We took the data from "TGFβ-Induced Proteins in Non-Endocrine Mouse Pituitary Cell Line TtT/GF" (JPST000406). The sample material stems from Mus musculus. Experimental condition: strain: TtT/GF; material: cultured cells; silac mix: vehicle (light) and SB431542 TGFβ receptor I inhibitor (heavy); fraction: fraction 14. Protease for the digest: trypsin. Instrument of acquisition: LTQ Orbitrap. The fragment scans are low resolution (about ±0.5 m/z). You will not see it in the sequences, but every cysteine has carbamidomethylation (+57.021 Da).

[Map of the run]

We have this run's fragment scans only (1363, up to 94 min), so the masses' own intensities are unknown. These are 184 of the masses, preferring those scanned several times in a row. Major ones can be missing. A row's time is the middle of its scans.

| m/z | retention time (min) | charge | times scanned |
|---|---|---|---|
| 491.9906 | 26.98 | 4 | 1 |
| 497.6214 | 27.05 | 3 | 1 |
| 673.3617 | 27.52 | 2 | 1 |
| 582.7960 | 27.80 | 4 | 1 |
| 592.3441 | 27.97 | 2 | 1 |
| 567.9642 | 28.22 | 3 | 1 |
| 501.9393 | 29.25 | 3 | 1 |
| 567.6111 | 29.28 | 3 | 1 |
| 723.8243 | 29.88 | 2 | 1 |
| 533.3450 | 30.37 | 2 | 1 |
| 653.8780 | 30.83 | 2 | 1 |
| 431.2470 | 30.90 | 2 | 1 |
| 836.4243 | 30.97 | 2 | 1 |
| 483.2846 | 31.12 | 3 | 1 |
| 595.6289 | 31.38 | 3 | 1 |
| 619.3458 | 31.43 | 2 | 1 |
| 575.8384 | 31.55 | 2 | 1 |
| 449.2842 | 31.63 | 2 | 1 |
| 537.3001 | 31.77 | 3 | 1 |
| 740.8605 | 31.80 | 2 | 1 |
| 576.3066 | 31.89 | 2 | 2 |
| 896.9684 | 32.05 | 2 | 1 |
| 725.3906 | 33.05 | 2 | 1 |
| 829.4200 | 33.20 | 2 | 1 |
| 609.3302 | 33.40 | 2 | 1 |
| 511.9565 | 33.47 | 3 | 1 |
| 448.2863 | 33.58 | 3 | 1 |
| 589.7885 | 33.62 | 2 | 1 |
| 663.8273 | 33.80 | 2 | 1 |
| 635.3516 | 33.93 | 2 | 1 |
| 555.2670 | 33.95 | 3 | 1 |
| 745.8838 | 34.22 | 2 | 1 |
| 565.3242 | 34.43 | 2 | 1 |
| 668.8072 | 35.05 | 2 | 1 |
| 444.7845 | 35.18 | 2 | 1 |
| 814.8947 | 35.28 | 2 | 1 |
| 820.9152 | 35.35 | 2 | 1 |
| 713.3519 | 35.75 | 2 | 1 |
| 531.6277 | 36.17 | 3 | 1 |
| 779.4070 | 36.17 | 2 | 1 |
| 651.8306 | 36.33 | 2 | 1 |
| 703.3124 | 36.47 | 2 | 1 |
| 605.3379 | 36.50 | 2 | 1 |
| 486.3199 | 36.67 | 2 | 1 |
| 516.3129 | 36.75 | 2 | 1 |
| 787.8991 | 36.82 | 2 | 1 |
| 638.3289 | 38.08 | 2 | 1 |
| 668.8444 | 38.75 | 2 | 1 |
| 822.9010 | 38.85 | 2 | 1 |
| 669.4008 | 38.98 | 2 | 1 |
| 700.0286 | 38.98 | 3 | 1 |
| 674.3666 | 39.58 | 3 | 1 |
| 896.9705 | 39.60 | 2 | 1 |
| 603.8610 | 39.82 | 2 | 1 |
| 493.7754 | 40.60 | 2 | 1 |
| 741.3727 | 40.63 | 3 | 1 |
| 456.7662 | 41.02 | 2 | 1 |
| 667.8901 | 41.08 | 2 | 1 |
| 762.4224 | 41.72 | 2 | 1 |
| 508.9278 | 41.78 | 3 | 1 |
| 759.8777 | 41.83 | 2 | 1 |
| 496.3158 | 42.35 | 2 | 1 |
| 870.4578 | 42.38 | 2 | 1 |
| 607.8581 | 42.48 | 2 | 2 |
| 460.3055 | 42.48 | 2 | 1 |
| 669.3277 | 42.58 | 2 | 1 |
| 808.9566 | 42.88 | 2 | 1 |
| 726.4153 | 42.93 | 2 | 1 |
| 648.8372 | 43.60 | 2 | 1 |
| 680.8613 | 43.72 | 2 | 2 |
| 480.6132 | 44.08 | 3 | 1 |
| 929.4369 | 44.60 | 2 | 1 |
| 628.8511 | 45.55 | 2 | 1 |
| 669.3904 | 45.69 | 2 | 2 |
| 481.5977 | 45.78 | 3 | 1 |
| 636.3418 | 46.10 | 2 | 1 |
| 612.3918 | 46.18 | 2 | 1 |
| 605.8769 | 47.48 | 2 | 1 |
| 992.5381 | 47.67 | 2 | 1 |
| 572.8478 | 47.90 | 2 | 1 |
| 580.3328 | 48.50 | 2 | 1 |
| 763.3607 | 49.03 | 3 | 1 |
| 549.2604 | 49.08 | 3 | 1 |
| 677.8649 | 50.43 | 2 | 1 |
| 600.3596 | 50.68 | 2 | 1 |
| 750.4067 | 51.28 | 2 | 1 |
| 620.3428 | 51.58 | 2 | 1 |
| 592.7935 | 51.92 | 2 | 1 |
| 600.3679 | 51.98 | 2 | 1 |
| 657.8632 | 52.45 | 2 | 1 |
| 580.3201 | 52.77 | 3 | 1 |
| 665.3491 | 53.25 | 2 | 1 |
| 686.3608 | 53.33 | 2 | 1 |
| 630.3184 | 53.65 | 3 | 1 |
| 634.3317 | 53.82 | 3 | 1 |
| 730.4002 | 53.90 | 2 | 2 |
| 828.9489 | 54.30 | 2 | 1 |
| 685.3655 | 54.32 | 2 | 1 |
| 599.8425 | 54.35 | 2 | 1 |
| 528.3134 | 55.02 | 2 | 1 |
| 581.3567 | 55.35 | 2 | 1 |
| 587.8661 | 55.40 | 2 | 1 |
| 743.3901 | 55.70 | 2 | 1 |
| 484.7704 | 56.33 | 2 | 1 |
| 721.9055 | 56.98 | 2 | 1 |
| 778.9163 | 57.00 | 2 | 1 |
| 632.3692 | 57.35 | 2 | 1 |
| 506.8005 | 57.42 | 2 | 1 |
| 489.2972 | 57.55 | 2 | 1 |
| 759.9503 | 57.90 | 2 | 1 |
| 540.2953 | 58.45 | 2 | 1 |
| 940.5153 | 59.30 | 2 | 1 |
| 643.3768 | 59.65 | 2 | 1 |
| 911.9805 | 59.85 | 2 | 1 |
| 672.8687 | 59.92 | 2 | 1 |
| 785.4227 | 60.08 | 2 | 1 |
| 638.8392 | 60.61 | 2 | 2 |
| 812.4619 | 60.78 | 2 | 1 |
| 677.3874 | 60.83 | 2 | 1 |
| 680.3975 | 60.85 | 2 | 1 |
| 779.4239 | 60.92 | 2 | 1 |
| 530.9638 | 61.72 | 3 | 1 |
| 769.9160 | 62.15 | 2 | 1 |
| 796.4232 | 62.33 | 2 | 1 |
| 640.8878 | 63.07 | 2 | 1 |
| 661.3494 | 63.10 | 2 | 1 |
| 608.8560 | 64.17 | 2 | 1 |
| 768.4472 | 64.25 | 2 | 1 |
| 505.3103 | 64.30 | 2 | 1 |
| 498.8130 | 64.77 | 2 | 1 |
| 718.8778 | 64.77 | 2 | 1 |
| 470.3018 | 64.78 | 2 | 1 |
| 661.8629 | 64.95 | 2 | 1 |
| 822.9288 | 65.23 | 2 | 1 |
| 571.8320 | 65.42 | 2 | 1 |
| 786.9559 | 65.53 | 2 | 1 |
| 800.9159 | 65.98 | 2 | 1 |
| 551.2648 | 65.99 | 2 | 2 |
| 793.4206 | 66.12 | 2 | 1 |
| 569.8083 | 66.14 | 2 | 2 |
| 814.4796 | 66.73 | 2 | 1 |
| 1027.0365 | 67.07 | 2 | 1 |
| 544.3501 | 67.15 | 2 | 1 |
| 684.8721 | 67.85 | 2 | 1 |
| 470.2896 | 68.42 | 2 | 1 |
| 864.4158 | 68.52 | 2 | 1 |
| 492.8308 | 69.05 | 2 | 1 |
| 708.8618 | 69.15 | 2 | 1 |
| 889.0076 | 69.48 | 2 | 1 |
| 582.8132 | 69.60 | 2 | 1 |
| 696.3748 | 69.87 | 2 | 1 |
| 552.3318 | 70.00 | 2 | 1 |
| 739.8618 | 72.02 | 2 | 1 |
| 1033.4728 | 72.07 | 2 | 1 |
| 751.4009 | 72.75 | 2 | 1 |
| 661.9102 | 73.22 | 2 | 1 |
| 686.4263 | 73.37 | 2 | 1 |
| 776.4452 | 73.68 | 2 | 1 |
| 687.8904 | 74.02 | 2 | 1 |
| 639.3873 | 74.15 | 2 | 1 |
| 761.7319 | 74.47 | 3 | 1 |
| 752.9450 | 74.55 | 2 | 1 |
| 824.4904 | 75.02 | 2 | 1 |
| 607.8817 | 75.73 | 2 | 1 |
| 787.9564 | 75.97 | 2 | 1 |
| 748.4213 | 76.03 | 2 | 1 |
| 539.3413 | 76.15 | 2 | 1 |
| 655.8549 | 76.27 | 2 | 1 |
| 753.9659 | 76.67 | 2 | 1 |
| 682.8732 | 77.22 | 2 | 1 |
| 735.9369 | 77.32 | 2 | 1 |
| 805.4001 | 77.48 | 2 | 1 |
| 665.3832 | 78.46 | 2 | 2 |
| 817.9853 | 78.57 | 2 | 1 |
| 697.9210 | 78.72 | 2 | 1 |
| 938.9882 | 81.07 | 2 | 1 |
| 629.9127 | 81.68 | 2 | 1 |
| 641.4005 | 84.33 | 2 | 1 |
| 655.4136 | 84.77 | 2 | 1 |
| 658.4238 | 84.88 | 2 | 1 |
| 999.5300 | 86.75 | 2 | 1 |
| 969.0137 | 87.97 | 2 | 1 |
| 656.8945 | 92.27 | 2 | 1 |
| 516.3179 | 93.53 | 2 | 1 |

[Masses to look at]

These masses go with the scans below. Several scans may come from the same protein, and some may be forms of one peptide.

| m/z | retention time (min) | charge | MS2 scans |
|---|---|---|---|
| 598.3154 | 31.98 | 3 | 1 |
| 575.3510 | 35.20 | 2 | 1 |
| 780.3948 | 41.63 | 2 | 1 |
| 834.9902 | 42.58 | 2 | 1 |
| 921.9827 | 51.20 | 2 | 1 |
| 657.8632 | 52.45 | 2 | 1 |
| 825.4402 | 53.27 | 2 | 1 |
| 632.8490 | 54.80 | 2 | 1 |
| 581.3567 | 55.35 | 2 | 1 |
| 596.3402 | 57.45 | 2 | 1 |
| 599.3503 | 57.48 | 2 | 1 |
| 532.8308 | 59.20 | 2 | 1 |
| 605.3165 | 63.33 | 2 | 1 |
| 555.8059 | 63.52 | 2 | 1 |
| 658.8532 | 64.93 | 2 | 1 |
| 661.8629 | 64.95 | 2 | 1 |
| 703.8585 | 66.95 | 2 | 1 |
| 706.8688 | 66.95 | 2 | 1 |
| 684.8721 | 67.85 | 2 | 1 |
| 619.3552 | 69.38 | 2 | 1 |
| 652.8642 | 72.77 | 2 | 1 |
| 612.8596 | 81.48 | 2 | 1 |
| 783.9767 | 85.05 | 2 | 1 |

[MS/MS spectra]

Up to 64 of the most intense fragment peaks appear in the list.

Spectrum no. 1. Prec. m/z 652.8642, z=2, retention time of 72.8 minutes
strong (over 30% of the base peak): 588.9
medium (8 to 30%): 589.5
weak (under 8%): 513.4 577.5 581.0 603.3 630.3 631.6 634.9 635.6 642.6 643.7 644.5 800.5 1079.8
First choice: GAPPLQVQWFR[+6.0201], about even
Source protein: Palladin (Palld, Q9ET54), if the peptide is right
Labelled peaks:
ion	m/z
y9++	588.9
y8	1079.8
prec-H2O++	643.7

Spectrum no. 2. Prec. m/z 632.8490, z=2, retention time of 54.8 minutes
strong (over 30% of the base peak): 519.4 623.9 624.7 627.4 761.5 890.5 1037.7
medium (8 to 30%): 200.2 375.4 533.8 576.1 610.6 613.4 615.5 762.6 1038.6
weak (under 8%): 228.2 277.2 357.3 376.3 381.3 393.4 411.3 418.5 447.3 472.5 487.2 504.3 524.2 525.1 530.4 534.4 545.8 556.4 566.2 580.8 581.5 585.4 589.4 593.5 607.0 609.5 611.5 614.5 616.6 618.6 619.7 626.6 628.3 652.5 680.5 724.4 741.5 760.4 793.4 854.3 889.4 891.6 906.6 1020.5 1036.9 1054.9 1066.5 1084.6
First choice: NIFEK[+6.0201]PFMAR[+6.0201], almost certain
Source protein: Lactadherin (Mfge8, P21956)
Labelled peaks:
ion	m/z
y8++	519.4
prec-NH3++	624.7
prec-H2O++	623.9
y8	1037.7
y6	761.5
y5	627.4
y7	890.5
b3	375.4
y8 M+1	1038.6
y9++	576.1
y6 M+1	762.6
a2	200.2
b4	504.3
y7 M+1	891.6
y6++	381.3
b2	228.2
b3-H2O	357.3
b4-NH3	487.2
b9	1084.6
y4	530.4
b3 M+1	376.3
y5 M+1	628.3

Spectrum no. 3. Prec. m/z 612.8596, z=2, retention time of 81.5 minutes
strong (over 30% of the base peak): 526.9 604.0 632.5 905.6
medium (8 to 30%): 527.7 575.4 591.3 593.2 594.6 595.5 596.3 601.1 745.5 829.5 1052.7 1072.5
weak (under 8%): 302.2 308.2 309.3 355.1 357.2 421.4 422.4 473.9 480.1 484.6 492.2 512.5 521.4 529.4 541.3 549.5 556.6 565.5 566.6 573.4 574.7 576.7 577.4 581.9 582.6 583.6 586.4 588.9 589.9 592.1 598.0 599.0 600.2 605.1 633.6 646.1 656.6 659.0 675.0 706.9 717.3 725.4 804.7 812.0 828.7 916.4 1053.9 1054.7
First choice: ATFCLPILGVK[+6.0201], almost certain
Source protein: Ribosome biogenesis protein NSA2 homolog (Nsa2, Q9CR47)
Labelled peaks:
ion	m/z
prec-H2O++	604.0
y9++	526.9
y6	632.5
y8	905.6
y7	745.5
b5-H2O	575.4
b5	593.2
b10	1072.5
y9	1052.7
y3	309.3
b8	916.4
y4	422.4
b4	480.1
b3-H2O	302.2
y6 M+1	633.6

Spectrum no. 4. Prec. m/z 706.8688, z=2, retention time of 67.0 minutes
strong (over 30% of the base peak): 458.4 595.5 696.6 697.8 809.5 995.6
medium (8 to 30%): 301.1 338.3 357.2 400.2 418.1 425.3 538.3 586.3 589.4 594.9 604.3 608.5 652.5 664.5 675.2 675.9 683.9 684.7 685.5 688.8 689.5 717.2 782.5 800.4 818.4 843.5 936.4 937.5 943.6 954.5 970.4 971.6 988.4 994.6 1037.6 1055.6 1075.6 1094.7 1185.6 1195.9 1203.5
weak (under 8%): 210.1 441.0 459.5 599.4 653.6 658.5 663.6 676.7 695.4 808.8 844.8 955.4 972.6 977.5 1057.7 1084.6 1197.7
First choice: GCTVWLTGLSGAGK[+6.0201], almost certain
Source protein: Bifunctional 3'-phosphoadenosine 5'-phosphosulfate synthase 1 (Papss1, Q60967) (or a close relative)
Labelled peaks:
ion	m/z
prec-H2O++	697.8
y10	995.6
y8	696.6
y9	809.5
y7	595.5
b12	1203.5
y5	425.3
b7	818.4
b7-H2O	800.4
b10	1075.6
b9	988.4
b4-H2O	400.2
y11	1094.7
b9-H2O	970.4
b5	604.3
b5-H2O	586.3
y4	338.3
b12-H2O	1185.6
b6	717.2
b4	418.1
y6	538.3
b3-H2O	301.1
b10-H2O	1057.7
y2	210.1
y10-H2O	977.5

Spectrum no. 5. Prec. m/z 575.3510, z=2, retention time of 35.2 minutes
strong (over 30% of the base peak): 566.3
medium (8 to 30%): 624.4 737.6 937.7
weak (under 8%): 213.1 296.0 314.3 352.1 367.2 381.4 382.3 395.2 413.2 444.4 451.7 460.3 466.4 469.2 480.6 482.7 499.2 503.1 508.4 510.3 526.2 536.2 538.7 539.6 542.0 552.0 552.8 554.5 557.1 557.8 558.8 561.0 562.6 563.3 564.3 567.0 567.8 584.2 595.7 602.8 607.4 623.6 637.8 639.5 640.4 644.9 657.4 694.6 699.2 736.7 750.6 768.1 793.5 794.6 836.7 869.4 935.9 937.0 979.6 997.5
First choice: VLTVINQTQK[+6.0201], almost certain
Source protein: Large ribosomal subunit protein uL29 (Rpl35, Q6ZWV7)
Labelled peaks:
ion	m/z
prec-H2O++	566.3
y8	937.7
y5	624.4
y6	737.6
y7	836.7
y3	382.3
b4-H2O	395.2
b6-NH3	623.6
y4	510.3
b5-H2O	508.4
b4	413.2
b2	213.1
b7-H2O	750.6
y5-NH3	607.4

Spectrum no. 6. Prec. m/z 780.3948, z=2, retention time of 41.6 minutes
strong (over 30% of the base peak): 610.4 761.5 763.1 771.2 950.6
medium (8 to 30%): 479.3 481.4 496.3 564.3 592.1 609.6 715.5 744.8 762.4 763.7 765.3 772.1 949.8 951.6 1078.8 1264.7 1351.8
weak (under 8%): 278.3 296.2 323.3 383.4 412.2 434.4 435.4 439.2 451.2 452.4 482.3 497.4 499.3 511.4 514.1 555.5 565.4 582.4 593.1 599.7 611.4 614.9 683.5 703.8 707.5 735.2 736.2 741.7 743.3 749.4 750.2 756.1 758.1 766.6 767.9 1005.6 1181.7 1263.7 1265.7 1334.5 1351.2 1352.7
First choice: AHSWQPGIQNPYR[+6.0201], almost certain
Source protein: EH domain-binding protein 1-like protein 1 (Ehbp1l1, Q99MS7)
Labelled peaks:
ion	m/z
y8	950.6
prec-H2O++	771.2
b5	610.4
y10	1264.7
y11	1351.8
y8 M+1	951.6
y9	1078.8
y12++	744.8
b5 M+1	611.4
y11 M+1	1352.7
b3	296.2
b3-H2O	278.3
a5	582.4
b9	1005.6
y4	555.5
y10 M+1	1265.7
y5	683.5
b4	482.3
b6	707.5

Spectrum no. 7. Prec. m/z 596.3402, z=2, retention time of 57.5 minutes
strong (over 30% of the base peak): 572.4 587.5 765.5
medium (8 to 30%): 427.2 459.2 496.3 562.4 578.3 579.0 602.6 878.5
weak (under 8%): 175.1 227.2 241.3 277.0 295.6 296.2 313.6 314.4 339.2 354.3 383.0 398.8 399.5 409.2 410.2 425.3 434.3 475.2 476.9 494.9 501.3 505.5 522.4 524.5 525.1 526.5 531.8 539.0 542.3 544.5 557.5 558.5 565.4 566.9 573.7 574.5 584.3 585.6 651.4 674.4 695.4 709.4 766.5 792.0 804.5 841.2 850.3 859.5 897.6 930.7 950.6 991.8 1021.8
First choice: LSILYPATTGR, almost certain
Source protein: Peroxiredoxin-6 (Prdx6, O08709)
Labelled peaks:
ion	m/z
y7	765.5
b5-H2O	572.4
prec-H2O++	587.5
y8	878.5
b4	427.2
y9++	496.3
y6	602.6
a5	562.4
y9	991.8
y7 M+1	766.5
b3	314.4
y5	505.5
b3-H2O	296.2
a4	399.5
y4	434.3
b8	859.5

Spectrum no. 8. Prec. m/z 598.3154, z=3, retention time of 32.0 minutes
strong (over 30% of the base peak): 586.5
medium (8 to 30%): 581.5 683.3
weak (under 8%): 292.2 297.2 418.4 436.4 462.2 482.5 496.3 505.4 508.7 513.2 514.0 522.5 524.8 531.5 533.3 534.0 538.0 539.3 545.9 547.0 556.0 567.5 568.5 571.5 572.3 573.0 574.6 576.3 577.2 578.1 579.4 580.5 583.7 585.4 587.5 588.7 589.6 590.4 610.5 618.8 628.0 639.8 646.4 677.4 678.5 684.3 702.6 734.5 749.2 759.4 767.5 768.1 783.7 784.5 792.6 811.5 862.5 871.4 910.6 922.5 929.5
First choice: IPAHQVLYSTSGGNASGK[+6.0201], almost certain
Source protein: Myoferlin (Myof, Q69ZN7)
Labelled peaks:
ion	m/z
y8	683.3
y6	539.3
b12++	628.0
b10++	556.0
y10	871.4
b15++	749.2
b7	759.4
b6	646.4
y8 M+1	684.3

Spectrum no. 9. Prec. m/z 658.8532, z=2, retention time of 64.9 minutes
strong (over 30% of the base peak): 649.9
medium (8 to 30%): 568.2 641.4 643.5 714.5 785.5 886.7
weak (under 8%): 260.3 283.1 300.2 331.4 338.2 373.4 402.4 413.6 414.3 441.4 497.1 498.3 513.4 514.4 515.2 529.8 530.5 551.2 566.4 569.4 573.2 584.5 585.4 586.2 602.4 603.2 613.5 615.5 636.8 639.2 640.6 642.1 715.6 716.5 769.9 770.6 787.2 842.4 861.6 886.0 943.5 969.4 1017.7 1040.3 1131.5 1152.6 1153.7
First choice: QGNMTAALQAALK, almost certain
Source protein: Actin-related protein 2/3 complex subunit 5 (Arpc5, Q9CPW4)
Labelled peaks:
ion	m/z
prec-H2O++	649.9
y8	785.5
y7	714.5
y9	886.7
y6	643.5
y5	530.5
b5-NH3	515.2
y10	1017.7
b3-NH3	283.1
y4	402.4
b10-NH3	969.4
b11-NH3	1040.3
b8-NH3	770.6
b8	787.2
b4-NH3	414.3
y7 M+1	715.6

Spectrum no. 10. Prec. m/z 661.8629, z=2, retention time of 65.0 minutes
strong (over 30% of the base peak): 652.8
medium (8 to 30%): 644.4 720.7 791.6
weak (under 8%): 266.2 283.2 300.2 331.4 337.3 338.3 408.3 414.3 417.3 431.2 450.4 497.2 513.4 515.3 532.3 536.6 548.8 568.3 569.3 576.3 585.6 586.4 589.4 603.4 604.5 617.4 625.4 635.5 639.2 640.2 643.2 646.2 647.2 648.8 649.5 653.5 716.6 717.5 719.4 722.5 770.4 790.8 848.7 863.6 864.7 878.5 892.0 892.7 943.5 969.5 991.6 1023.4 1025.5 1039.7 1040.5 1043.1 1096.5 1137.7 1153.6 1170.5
Against scan 9, this peptide measures about 6.02 Da heavier. Moved by the same mass: that scan's y4 to 408.3, y5 to 536.6, y6 to 649.5, y7 to 720.7, y8 to 791.6.
First choice: QGNMTAALQAALK[+6.0201], almost certain
Source protein: Actin-related protein 2/3 complex subunit 5 (Arpc5, Q9CPW4)
Labelled peaks:
ion	m/z
prec-H2O++	652.8
y8	791.6
y7	720.7
y9	892.7
b6	603.4
y6	649.5
y5	536.6
b6-NH3	586.4
b5-NH3	515.3
y4	408.3
b8-NH3	770.4
b11-NH3	1040.5
b3-NH3	283.2
b6 M+1	604.5
b10-NH3	969.5

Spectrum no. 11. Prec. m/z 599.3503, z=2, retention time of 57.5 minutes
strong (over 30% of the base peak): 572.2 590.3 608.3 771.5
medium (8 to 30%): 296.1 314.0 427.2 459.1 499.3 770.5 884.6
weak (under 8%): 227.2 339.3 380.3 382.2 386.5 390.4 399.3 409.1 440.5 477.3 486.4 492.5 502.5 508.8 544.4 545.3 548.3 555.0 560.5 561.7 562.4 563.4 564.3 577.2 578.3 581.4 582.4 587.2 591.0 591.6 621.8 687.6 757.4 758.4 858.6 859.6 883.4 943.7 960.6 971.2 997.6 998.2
Relative to scan 7, this peptide measures about 6.02 Da heavier. The peaks in common include that scan's b3 and b4. Moved by the same mass, divided by the ion's charge: that scan's y6 to 608.3, y7 to 771.5, y8 to 884.6, y9 to 997.6, y9++ to 499.3.
First choice: LSILYPATTGR[+6.0201], almost certain
Source protein: Peroxiredoxin-6 (Prdx6, O08709)
Labelled peaks:
ion	m/z
y6	608.3
y7	771.5
b5-H2O	572.2
y8	884.6
b4	427.2
y9++	499.3
b3	314.0
b3-H2O	296.1
a5	562.4
a4	399.3
y9	997.6
y7++	386.5

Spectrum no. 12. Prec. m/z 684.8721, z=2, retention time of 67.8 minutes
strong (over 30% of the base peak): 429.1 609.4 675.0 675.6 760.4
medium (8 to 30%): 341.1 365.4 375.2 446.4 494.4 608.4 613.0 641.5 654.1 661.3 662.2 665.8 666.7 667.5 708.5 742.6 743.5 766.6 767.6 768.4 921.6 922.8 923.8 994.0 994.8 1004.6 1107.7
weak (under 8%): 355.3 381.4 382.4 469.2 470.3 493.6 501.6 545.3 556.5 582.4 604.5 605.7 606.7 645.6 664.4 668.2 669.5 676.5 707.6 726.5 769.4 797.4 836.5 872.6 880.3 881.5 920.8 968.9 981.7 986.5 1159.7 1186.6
First choice: NFLASQVPFPSR[+6.0201], almost certain
Source protein: 3-hydroxyacyl-CoA dehydrogenase type-2 (Hsd17b10, A2AFQ2)
Labelled peaks:
ion	m/z
prec-H2O++	675.6
y5	609.4
b4-NH3	429.1
b7	760.4
y8	923.8
y6	708.5
b6	661.3
b9	1004.6
y9	994.8
y3	365.4
b4	446.4
y10	1107.7
b3	375.2
y4-H2O	494.4
y7	836.5
b9-H2O	986.5

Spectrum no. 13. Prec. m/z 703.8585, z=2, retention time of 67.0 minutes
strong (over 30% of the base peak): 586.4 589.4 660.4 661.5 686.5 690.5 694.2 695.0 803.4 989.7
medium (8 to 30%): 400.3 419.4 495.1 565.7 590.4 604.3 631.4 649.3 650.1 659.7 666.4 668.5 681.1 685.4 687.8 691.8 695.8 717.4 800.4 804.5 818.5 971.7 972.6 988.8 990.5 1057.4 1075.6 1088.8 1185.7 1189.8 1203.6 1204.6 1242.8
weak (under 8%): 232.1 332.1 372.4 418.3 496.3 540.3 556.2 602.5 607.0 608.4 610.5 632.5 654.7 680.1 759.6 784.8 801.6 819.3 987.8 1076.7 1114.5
Against scan 4, the neutral mass is about 6.02 Da lighter. Recurring here: scan 4's b4, b5, b6, b7, b10 and b12. Moved by the same mass: scan 4's y4 to 332.1, y5 to 419.4, y7 to 589.4, y8 to 690.5, y9 to 803.4.
First choice: GCTVWLTGLSGAGK, almost certain
Source protein: Bifunctional 3'-phosphoadenosine 5'-phosphosulfate synthase 1 (Papss1, Q60967) (or a close relative)
Labelled peaks:
ion	m/z
prec-H2O++	695.0
y10	989.7
y8	690.5
y7	589.4
y9	803.4
b5-H2O or y12-H2O++	586.4
y5	419.4
b7-H2O	800.4
b10	1075.6
y9 M+1	804.5
y13-H2O++	666.4
y10 M+1	990.5
b7	818.5
b4-H2O	400.3
b6	717.4
b5	604.3
y12	1189.8
b12-H2O	1185.7
y7 M+1	590.4
b12	1203.6
y11	1088.8
b4	418.3
y4	332.1
b11-H2O	1114.5
b7 M+1	819.3
b7-H2O M+1	801.6
b10 M+1	1076.7

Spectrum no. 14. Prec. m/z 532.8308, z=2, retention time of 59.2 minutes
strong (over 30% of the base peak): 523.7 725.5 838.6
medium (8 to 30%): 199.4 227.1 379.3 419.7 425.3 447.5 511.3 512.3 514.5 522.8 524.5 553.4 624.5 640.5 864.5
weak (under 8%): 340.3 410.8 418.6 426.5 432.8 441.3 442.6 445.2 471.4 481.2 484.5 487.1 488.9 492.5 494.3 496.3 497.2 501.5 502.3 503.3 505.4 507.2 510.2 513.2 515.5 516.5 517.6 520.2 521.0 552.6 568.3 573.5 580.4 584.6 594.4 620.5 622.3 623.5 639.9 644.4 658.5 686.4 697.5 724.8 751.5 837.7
First choice: IILTAQPFR[+6.0201], almost certain
Source protein: Neutral alpha-glucosidase AB (Ganab, Q8BHN3)
Labelled peaks:
ion	m/z
y7	838.6
prec-H2O++	523.7
y6	725.5
y3	425.3
y4	553.4
y5	624.5
y7++	419.7
b2	227.1
b6	640.5
a2	199.4
b4	441.3
b3	340.3
a5	484.5

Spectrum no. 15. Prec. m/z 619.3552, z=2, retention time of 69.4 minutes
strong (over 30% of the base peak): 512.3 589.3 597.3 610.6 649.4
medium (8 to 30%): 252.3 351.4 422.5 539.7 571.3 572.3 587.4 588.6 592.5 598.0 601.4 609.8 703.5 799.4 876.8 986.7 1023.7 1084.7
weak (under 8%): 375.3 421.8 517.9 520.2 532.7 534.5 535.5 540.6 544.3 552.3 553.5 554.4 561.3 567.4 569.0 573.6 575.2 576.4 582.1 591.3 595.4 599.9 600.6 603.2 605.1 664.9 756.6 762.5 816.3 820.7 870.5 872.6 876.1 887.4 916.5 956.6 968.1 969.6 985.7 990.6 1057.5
First choice: TLM[+15.9949]NLGGLAVAR[+6.0201], almost certain
Source protein: Transgelin-2 (Tagln2, Q9WVA4)
Labelled peaks:
ion	m/z
y7	649.4
prec-H2O++	610.6
y10++	512.3
b5	589.3
b5-NH3	572.3
y6	592.5
y10	1023.7
y9	876.8
y2	252.3
y4	422.5
b10	986.7
y3	351.4
b7	703.5
b5-H2O	571.3
y5	535.5
b10-NH3	969.6
b9-NH3	870.5
y11++	569.0

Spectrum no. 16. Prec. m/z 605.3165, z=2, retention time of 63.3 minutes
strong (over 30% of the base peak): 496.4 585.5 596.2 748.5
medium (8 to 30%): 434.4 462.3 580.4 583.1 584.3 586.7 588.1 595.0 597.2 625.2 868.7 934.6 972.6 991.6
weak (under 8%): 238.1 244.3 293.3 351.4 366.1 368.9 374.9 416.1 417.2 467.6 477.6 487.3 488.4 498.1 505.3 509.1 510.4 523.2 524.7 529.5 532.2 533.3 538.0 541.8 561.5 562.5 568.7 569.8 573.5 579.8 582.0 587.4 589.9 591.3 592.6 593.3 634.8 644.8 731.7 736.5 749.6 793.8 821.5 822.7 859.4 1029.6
First choice: AFGWYPHLGR[+6.0201], almost certain
Source protein: Lactadherin (Mfge8, P21956)
Labelled peaks:
ion	m/z
y5	585.5
y6	748.5
y8++	496.4
prec-H2O++	596.2
y8	991.6
b5	625.2
b8	972.6
a4	434.4
b4	462.3
y7	934.6
y9++	569.8
b7	859.4
y3	351.4
y6 M+1	749.6
b9	1029.6

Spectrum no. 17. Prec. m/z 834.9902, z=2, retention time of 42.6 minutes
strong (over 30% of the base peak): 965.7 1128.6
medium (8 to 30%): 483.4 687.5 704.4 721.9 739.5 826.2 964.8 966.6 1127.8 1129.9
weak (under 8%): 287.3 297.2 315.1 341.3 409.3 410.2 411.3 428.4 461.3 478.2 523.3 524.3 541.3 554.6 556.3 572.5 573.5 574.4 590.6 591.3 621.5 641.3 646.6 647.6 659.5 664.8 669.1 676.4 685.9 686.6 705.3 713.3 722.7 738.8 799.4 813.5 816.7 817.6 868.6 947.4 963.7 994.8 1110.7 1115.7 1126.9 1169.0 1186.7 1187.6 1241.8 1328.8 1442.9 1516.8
First choice: LINSLYPEGQAPVK[+6.0201]K[+6.0201], almost certain
Source protein: Transgelin-2 (Tagln2, Q9WVA4)
Labelled peaks:
ion	m/z
y9	965.7
y10	1128.6
y13++	721.9
y9 M+1	966.6
prec-H2O++	826.2
b6	704.4
y4	483.4
y7	739.5
b6-NH3	687.5
b11	1186.7
y11	1241.8
y12	1328.8
b4-H2O	410.2
b5-H2O	523.3
b4	428.4
b5	541.3
y13	1442.9
a6	676.4
y10-H2O	1110.7
y5	554.6
y11++	621.5
b6 M+1	705.3
y8	868.6
b14	1516.8
y2	287.3
b10	1115.7
b11 M+1	1187.6
b3	341.3

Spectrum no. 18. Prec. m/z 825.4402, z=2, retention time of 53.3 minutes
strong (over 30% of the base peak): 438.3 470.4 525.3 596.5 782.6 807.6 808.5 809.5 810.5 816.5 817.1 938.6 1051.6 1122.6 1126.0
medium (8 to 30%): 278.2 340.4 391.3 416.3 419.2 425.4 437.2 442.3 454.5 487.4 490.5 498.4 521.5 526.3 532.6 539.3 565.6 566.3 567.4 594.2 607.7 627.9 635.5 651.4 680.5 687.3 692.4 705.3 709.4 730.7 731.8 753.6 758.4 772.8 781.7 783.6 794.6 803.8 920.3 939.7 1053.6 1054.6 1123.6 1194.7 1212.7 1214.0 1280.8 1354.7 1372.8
First choice: LQQSAALQTLASCPR[+6.0201], almost certain
Source protein: Geranylgeranyl transferase type-2 subunit alpha (Rabggta, Q9JHK4)
Labelled peaks:
ion	m/z
y7	810.5
y4	525.3
y5	596.5
y3	438.3
y9	1051.6
prec-H2O++	816.5
y10	1122.6
y8	938.6
b13-H2O	1354.7
b12-H2O	1194.7
b13	1372.8
y6	709.4
y10 M+1	1123.6
y2	278.2
b12	1212.7
b10	1054.6
y13++	705.3
y4 M+1	526.3
y8 M+1	939.7
y12	1280.8
y6-NH3	692.4

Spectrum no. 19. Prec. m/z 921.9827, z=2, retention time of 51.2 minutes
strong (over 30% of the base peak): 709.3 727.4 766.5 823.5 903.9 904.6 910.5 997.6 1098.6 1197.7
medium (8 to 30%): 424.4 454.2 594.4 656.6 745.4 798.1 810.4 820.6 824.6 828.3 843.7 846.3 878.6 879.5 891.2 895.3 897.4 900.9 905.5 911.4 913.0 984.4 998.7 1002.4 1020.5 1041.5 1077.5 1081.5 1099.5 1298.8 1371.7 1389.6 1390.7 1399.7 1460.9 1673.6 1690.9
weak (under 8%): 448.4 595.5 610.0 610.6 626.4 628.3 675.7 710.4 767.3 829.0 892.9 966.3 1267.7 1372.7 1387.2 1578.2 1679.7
First choice: ACLVTTVTSSGPSQSTIK[+6.0201], almost certain
Source protein: WD repeat-containing protein 11 (Wdr11, Q8K1X1)
Labelled peaks:
ion	m/z
y8	823.5
y11	1098.6
y10	997.6
y9	910.5
y7	766.5
b7-H2O	727.4
y12	1197.7
b14	1389.6
y4	454.2
b17	1690.9
b11	1077.5
y13	1298.8
y11 M+1	1099.5
prec-H2O++	913.0
b7	745.4
y8 M+1	824.6
y10 M+1	998.7
b14 M+1	1390.7
y9 M+1	911.4
b8	846.3
b10	1020.5
b14-H2O	1371.7
y14	1399.7
b6-H2O	628.3
y7 M+1	767.3

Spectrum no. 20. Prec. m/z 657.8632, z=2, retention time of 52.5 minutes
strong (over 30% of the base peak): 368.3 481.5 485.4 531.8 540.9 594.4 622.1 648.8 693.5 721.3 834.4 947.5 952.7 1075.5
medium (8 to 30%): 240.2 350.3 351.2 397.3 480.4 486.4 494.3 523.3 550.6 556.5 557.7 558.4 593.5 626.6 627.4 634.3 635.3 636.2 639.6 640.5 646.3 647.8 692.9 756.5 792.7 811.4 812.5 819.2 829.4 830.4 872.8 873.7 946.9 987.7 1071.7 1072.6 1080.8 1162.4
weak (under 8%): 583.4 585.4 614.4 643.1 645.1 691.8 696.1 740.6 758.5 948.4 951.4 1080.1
First choice: AYQCVVLLQSK[+6.0201], almost certain
Source protein: Arginine--tRNA ligase, cytoplasmic (Rars1, Q9D0I9)
Labelled peaks:
ion	m/z
b8	947.5
y9++	540.9
prec-H2O++	648.8
b7	834.4
y5	594.4
y4	481.5
y8	952.7
y6	693.5
y3	368.3
b6	721.3
b5 or y10++	622.1
b9	1075.5
y7	792.7
y3-NH3	351.2
y3-H2O	350.3
b4	523.3
y2	240.2
b10	1162.4
y9	1080.8
b8 M+1	948.4

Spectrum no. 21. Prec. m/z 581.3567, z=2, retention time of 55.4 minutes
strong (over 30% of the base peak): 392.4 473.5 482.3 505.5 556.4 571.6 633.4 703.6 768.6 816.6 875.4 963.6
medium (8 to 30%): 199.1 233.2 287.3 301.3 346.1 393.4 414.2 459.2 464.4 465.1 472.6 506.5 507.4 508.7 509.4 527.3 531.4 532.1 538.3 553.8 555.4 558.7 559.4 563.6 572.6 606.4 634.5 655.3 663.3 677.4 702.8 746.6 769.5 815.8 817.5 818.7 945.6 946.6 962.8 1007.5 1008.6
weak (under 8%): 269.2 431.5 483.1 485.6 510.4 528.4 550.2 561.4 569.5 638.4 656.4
First choice: VVFIFGPDK[+6.0201]K[+6.0201], almost certain
Source protein: Peroxiredoxin-6 (Prdx6, O08709)
Labelled peaks:
ion	m/z
y8++ or y4-NH3	482.3
y6	703.6
y8	963.6
y5	556.4
b8	875.4
y7	816.6
b9++	505.5
y2	287.3
b3	346.1
y8-H2O	945.6
b6	663.3
b4	459.2
b5	606.4
b2	199.1
y9++	532.1
y8-H2O M+1	946.6
a4	431.5
y2-H2O	269.2

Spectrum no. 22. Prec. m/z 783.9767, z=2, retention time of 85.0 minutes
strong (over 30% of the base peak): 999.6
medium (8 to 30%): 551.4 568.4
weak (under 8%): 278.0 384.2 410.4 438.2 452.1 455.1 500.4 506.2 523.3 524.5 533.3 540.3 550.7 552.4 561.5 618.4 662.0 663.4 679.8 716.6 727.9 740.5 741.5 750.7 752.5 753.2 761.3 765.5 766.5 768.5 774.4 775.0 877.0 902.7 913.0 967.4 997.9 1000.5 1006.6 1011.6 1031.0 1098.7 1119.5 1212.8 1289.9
First choice: GALINVPPPFLGLPR[+6.0201], almost certain
Source protein: Valine--tRNA ligase (Vars1, Q9Z1Q9)
Labelled peaks:
ion	m/z
y9	999.6
b6	568.4
b6-NH3	551.4
y11	1212.8
prec-H2O++	775.0
y10	1098.7
b13	1289.9
a6	540.3
y8	902.7
y9 M+1	1000.5
b6-NH3 M+1	552.4

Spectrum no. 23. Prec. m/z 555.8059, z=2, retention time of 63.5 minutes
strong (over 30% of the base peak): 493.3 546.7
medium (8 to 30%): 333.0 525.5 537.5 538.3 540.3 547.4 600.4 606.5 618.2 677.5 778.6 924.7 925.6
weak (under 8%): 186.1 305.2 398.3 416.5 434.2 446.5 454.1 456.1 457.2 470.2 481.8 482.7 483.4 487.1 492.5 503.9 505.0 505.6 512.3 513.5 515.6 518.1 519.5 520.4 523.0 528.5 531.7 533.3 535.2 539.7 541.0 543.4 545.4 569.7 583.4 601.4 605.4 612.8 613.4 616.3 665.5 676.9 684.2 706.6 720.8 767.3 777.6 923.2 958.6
First choice: GQFTALPGWK[+6.0201], almost certain
Source protein: Advillin (Avil, O88398)
Labelled peaks:
ion	m/z
prec-H2O++	546.7
y4	493.3
y8	925.6
y7	778.6
y5	606.5
b6	618.2
b3	333.0
b6-H2O	600.4
y6	677.5
b4	434.2
b9	958.6
b2	186.1
a3	305.2

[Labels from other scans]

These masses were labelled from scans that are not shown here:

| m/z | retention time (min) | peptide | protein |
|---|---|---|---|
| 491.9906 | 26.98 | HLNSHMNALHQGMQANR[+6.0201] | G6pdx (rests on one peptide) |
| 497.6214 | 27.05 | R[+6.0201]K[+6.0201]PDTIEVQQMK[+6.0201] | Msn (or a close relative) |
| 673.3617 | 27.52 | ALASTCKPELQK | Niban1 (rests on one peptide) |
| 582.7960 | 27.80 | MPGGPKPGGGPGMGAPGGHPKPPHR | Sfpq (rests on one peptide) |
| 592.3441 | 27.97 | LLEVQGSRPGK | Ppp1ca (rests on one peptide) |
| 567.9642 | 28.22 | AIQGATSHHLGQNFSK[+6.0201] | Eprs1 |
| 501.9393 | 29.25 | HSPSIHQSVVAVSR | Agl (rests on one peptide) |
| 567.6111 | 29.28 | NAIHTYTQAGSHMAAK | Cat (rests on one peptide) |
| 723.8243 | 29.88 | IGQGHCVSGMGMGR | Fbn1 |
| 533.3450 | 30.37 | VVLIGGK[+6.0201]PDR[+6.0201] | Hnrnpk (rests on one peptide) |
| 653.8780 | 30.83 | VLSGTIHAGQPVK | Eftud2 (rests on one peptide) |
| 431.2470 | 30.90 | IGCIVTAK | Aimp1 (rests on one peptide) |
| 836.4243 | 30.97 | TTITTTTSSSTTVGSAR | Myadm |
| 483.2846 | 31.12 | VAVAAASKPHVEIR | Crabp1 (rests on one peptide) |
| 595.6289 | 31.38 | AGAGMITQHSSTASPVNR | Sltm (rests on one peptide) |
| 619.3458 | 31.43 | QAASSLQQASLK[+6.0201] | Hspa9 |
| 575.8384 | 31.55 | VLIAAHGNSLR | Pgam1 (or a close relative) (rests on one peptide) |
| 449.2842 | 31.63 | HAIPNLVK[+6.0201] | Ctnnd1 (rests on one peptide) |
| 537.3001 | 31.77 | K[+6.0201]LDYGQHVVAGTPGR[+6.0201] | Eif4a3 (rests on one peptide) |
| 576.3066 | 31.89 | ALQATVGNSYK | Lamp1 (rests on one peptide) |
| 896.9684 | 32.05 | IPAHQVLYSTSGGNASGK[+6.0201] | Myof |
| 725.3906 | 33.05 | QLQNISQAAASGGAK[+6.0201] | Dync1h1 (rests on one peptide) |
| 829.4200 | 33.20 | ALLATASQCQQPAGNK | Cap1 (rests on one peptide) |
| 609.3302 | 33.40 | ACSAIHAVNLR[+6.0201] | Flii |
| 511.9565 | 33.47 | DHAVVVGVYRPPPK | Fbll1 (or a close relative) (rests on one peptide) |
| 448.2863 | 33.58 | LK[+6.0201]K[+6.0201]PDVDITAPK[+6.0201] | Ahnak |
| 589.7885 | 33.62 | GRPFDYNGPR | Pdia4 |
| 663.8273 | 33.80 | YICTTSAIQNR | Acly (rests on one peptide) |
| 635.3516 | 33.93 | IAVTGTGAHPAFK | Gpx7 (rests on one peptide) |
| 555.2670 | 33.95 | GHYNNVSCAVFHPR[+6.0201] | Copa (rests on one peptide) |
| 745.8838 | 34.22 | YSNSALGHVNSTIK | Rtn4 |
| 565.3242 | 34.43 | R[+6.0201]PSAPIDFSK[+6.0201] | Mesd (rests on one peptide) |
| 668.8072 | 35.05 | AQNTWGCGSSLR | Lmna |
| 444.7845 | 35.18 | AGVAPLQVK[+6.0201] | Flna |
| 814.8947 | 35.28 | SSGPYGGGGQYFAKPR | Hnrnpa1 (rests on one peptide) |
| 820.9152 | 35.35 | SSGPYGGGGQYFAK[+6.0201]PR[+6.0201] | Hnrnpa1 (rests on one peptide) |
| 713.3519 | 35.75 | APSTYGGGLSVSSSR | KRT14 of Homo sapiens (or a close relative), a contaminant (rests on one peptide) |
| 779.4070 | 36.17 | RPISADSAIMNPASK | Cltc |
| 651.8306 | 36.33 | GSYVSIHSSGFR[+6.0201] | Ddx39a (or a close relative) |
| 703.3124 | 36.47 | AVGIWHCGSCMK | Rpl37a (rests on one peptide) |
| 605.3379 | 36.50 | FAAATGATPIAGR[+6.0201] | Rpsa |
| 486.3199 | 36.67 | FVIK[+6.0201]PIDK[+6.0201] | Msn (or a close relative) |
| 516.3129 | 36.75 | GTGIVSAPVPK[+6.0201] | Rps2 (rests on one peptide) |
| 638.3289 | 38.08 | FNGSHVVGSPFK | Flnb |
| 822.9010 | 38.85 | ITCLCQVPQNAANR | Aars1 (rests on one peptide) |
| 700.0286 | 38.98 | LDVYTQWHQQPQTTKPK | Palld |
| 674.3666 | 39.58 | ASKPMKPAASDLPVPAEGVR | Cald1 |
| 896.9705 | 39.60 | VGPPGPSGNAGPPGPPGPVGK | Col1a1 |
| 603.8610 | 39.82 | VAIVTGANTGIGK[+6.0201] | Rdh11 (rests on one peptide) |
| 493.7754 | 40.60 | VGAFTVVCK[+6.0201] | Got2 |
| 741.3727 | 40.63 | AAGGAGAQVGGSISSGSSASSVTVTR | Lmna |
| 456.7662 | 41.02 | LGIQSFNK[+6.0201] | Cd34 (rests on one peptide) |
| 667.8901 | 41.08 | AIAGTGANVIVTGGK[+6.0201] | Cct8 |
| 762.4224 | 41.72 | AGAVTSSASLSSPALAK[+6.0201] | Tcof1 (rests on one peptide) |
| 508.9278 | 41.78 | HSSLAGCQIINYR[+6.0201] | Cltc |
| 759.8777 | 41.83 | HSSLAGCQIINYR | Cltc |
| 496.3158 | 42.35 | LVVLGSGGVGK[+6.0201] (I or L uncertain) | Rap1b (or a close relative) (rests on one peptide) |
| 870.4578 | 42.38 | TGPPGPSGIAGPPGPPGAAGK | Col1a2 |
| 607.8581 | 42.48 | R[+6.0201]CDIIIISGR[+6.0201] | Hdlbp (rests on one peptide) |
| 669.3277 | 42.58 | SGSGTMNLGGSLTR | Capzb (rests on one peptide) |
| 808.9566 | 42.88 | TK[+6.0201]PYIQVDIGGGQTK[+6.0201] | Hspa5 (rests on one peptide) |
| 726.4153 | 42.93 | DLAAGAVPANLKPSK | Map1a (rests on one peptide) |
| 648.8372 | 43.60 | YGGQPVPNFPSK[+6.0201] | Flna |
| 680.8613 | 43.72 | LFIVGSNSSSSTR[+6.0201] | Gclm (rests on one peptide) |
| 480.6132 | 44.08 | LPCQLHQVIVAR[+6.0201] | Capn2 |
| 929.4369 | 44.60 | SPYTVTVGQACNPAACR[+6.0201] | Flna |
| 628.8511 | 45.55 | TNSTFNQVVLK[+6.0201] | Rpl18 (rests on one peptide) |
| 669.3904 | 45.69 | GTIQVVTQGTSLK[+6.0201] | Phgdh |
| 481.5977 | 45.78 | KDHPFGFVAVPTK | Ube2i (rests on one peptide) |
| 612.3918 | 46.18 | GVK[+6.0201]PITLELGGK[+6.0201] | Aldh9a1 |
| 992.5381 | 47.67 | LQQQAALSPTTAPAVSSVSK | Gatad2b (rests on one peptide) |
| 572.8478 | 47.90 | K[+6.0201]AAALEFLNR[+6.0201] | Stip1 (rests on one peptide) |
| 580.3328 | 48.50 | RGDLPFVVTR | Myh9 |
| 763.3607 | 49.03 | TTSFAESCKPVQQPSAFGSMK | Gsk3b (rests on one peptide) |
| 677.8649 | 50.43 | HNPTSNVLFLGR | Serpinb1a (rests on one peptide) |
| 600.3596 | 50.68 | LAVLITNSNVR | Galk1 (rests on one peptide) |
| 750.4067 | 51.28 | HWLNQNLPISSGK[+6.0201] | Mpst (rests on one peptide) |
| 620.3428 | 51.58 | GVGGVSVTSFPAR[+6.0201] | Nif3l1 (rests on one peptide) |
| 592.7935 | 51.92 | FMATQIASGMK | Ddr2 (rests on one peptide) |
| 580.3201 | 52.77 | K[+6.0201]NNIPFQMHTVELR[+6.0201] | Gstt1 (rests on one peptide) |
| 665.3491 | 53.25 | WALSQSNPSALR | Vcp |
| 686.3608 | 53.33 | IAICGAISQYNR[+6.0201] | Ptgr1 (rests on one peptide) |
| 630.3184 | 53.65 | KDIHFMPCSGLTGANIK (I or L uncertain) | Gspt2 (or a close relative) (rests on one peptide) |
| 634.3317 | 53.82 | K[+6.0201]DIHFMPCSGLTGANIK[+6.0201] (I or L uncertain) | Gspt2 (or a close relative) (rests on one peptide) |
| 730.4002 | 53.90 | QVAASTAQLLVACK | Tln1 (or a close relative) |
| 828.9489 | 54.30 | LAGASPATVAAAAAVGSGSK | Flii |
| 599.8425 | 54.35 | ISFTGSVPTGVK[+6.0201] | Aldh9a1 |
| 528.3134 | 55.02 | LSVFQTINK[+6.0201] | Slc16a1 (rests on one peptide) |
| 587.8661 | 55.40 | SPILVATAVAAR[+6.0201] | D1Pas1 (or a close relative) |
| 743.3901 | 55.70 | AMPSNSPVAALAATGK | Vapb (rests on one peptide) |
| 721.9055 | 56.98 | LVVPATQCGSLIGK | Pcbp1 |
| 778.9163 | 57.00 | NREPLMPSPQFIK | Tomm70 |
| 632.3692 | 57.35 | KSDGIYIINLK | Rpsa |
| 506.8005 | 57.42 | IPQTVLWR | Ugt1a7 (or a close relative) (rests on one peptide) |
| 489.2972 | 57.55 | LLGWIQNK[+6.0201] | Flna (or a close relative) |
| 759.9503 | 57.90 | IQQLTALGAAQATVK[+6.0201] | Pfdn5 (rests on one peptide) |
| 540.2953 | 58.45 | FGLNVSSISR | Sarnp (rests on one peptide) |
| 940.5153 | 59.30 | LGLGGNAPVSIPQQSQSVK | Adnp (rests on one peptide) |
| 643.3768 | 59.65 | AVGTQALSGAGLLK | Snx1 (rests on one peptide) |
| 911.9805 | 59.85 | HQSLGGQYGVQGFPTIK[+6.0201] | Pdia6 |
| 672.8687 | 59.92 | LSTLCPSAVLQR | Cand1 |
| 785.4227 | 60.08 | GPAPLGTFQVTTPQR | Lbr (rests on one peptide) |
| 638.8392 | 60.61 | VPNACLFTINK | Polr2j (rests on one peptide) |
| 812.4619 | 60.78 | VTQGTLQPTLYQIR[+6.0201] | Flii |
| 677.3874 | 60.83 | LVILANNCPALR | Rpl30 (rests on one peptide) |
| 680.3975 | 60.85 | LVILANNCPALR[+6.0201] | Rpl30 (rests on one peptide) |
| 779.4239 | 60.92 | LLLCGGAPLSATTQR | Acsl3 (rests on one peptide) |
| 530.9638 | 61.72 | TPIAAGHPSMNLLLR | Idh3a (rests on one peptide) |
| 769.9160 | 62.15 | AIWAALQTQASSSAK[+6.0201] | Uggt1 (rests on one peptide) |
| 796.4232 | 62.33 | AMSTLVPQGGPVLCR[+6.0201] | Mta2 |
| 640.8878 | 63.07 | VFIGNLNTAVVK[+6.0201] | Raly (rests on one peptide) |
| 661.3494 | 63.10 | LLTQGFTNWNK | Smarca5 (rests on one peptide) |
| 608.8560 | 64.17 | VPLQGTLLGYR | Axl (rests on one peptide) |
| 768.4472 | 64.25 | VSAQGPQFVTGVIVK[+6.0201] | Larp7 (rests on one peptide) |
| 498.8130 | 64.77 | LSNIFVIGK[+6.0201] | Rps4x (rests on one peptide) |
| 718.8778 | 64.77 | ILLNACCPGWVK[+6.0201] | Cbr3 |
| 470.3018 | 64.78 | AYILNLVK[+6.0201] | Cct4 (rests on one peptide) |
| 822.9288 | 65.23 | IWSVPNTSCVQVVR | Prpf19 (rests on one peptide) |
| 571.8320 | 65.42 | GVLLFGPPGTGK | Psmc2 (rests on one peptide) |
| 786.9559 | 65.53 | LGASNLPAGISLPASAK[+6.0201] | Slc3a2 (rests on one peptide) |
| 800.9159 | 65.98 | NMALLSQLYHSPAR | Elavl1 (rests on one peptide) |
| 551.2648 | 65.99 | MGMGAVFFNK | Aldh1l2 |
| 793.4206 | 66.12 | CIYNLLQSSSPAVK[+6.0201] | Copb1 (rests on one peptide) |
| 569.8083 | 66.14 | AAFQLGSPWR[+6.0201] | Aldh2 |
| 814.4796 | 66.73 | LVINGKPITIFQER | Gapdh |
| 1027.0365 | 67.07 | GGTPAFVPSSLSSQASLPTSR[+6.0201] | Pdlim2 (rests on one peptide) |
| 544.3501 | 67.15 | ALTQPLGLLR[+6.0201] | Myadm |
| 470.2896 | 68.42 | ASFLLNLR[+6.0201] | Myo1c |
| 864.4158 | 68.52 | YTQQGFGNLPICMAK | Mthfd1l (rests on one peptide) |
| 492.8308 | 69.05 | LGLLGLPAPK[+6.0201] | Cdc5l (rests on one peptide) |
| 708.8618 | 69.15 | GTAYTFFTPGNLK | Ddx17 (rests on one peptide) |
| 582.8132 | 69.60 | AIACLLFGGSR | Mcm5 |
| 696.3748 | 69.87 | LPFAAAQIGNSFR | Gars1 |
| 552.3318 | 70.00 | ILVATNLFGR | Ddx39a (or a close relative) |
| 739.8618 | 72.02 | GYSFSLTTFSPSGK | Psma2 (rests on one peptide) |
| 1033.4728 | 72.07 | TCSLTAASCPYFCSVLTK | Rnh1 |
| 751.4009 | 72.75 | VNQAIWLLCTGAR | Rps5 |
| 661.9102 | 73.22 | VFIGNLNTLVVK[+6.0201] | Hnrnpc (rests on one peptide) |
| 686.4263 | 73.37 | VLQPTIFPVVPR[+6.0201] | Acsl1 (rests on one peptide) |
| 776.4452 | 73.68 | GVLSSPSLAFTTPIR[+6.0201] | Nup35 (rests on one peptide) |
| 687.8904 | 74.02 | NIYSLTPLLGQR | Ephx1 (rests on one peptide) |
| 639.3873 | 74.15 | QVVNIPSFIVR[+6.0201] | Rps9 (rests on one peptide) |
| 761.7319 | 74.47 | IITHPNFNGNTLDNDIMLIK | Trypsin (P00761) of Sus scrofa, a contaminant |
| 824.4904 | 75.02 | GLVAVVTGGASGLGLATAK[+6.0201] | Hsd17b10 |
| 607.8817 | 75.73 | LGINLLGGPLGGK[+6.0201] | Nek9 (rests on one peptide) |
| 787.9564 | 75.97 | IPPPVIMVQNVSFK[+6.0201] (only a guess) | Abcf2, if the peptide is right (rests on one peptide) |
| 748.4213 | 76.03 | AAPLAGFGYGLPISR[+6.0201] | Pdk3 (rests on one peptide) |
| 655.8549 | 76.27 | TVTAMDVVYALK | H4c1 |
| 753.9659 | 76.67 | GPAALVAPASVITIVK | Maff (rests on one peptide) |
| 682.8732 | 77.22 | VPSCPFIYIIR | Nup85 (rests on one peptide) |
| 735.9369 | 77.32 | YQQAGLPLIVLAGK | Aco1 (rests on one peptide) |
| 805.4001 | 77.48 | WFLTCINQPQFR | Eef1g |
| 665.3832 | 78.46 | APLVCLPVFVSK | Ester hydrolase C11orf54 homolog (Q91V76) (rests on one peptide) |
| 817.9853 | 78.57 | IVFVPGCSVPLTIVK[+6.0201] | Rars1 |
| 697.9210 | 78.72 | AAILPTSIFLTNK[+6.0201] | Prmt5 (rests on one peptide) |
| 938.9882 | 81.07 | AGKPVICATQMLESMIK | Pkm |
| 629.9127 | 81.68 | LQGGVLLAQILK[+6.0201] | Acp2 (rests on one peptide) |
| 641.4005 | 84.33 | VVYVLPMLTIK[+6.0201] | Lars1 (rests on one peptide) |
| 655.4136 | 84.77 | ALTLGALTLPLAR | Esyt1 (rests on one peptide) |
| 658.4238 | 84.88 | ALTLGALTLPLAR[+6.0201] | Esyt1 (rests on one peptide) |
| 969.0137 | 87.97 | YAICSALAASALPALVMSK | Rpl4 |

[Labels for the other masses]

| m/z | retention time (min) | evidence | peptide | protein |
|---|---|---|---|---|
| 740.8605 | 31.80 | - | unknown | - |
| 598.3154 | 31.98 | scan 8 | IPAHQVLYSTSGGNASGK[+6.0201] | Myof |
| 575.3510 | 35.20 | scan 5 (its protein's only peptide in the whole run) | VLTVINQTQK[+6.0201] | Rpl35 (rests on one peptide) |
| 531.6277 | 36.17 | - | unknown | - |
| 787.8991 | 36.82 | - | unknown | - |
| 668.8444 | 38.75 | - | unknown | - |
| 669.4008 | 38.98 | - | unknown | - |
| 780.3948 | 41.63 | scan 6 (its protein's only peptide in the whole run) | AHSWQPGIQNPYR[+6.0201] | Ehbp1l1 (rests on one peptide) |
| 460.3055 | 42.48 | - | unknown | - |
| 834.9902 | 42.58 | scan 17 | LINSLYPEGQAPVK[+6.0201]K[+6.0201] | Tagln2 |
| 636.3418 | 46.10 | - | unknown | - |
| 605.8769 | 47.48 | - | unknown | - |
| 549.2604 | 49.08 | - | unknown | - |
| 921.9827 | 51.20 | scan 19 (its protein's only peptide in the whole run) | ACLVTTVTSSGPSQSTIK[+6.0201] | Wdr11 (rests on one peptide) |
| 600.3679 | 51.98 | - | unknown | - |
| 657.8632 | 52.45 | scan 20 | AYQCVVLLQSK[+6.0201] | Rars1 |
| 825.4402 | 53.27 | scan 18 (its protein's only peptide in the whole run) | LQQSAALQTLASCPR[+6.0201] | Rabggta (rests on one peptide) |
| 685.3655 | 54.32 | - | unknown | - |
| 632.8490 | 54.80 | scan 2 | NIFEK[+6.0201]PFMAR[+6.0201] | Mfge8 |
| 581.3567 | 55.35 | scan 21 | VVFIFGPDK[+6.0201]K[+6.0201] | Prdx6 |
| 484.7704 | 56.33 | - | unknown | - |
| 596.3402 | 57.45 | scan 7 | LSILYPATTGR | Prdx6 |
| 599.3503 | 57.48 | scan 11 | LSILYPATTGR[+6.0201] | Prdx6 |
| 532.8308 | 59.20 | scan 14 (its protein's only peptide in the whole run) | IILTAQPFR[+6.0201] | Ganab (rests on one peptide) |
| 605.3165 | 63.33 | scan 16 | AFGWYPHLGR[+6.0201] | Mfge8 |
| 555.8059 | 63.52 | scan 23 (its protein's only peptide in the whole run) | GQFTALPGWK[+6.0201] | Avil (rests on one peptide) |
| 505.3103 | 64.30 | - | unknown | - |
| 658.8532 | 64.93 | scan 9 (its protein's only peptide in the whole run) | QGNMTAALQAALK | Arpc5 (rests on one peptide) |
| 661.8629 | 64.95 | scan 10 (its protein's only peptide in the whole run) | QGNMTAALQAALK[+6.0201] | Arpc5 (rests on one peptide) |
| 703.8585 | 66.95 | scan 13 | GCTVWLTGLSGAGK | Papss1 (or a close relative) |
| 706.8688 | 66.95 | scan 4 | GCTVWLTGLSGAGK[+6.0201] | Papss1 (or a close relative) |
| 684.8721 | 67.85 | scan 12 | NFLASQVPFPSR[+6.0201] | Hsd17b10 |
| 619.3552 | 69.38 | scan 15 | TLM[+15.9949]NLGGLAVAR[+6.0201] | Tagln2 |
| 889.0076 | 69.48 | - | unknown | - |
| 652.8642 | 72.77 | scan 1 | GAPPLQVQWFR[+6.0201] (only a guess) | Palld, if the peptide is right |
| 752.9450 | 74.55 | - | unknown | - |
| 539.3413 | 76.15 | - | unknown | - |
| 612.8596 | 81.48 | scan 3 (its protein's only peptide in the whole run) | ATFCLPILGVK[+6.0201] | Nsa2 (rests on one peptide) |
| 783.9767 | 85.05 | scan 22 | GALINVPPPFLGLPR[+6.0201] | Vars1 |
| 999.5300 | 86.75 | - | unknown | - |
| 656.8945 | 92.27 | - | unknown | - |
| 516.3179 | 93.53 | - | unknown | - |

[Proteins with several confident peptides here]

- Scans 2 and 16: 2 peptides of Lactadherin (Mfge8, P21956). These scans cover residues 337-346 and 432-441 of its 463 residues.
- Scans 7, 11 and 21: 2 peptides of Peroxiredoxin-6 (Prdx6, O08709). These scans cover residues 133-142 and 145-155 of its 224 residues.
- Scans 15 and 17: 2 peptides of Transgelin-2 (Tagln2, Q9WVA4). These scans cover residues 65-79 and 128-139 of its 199 residues.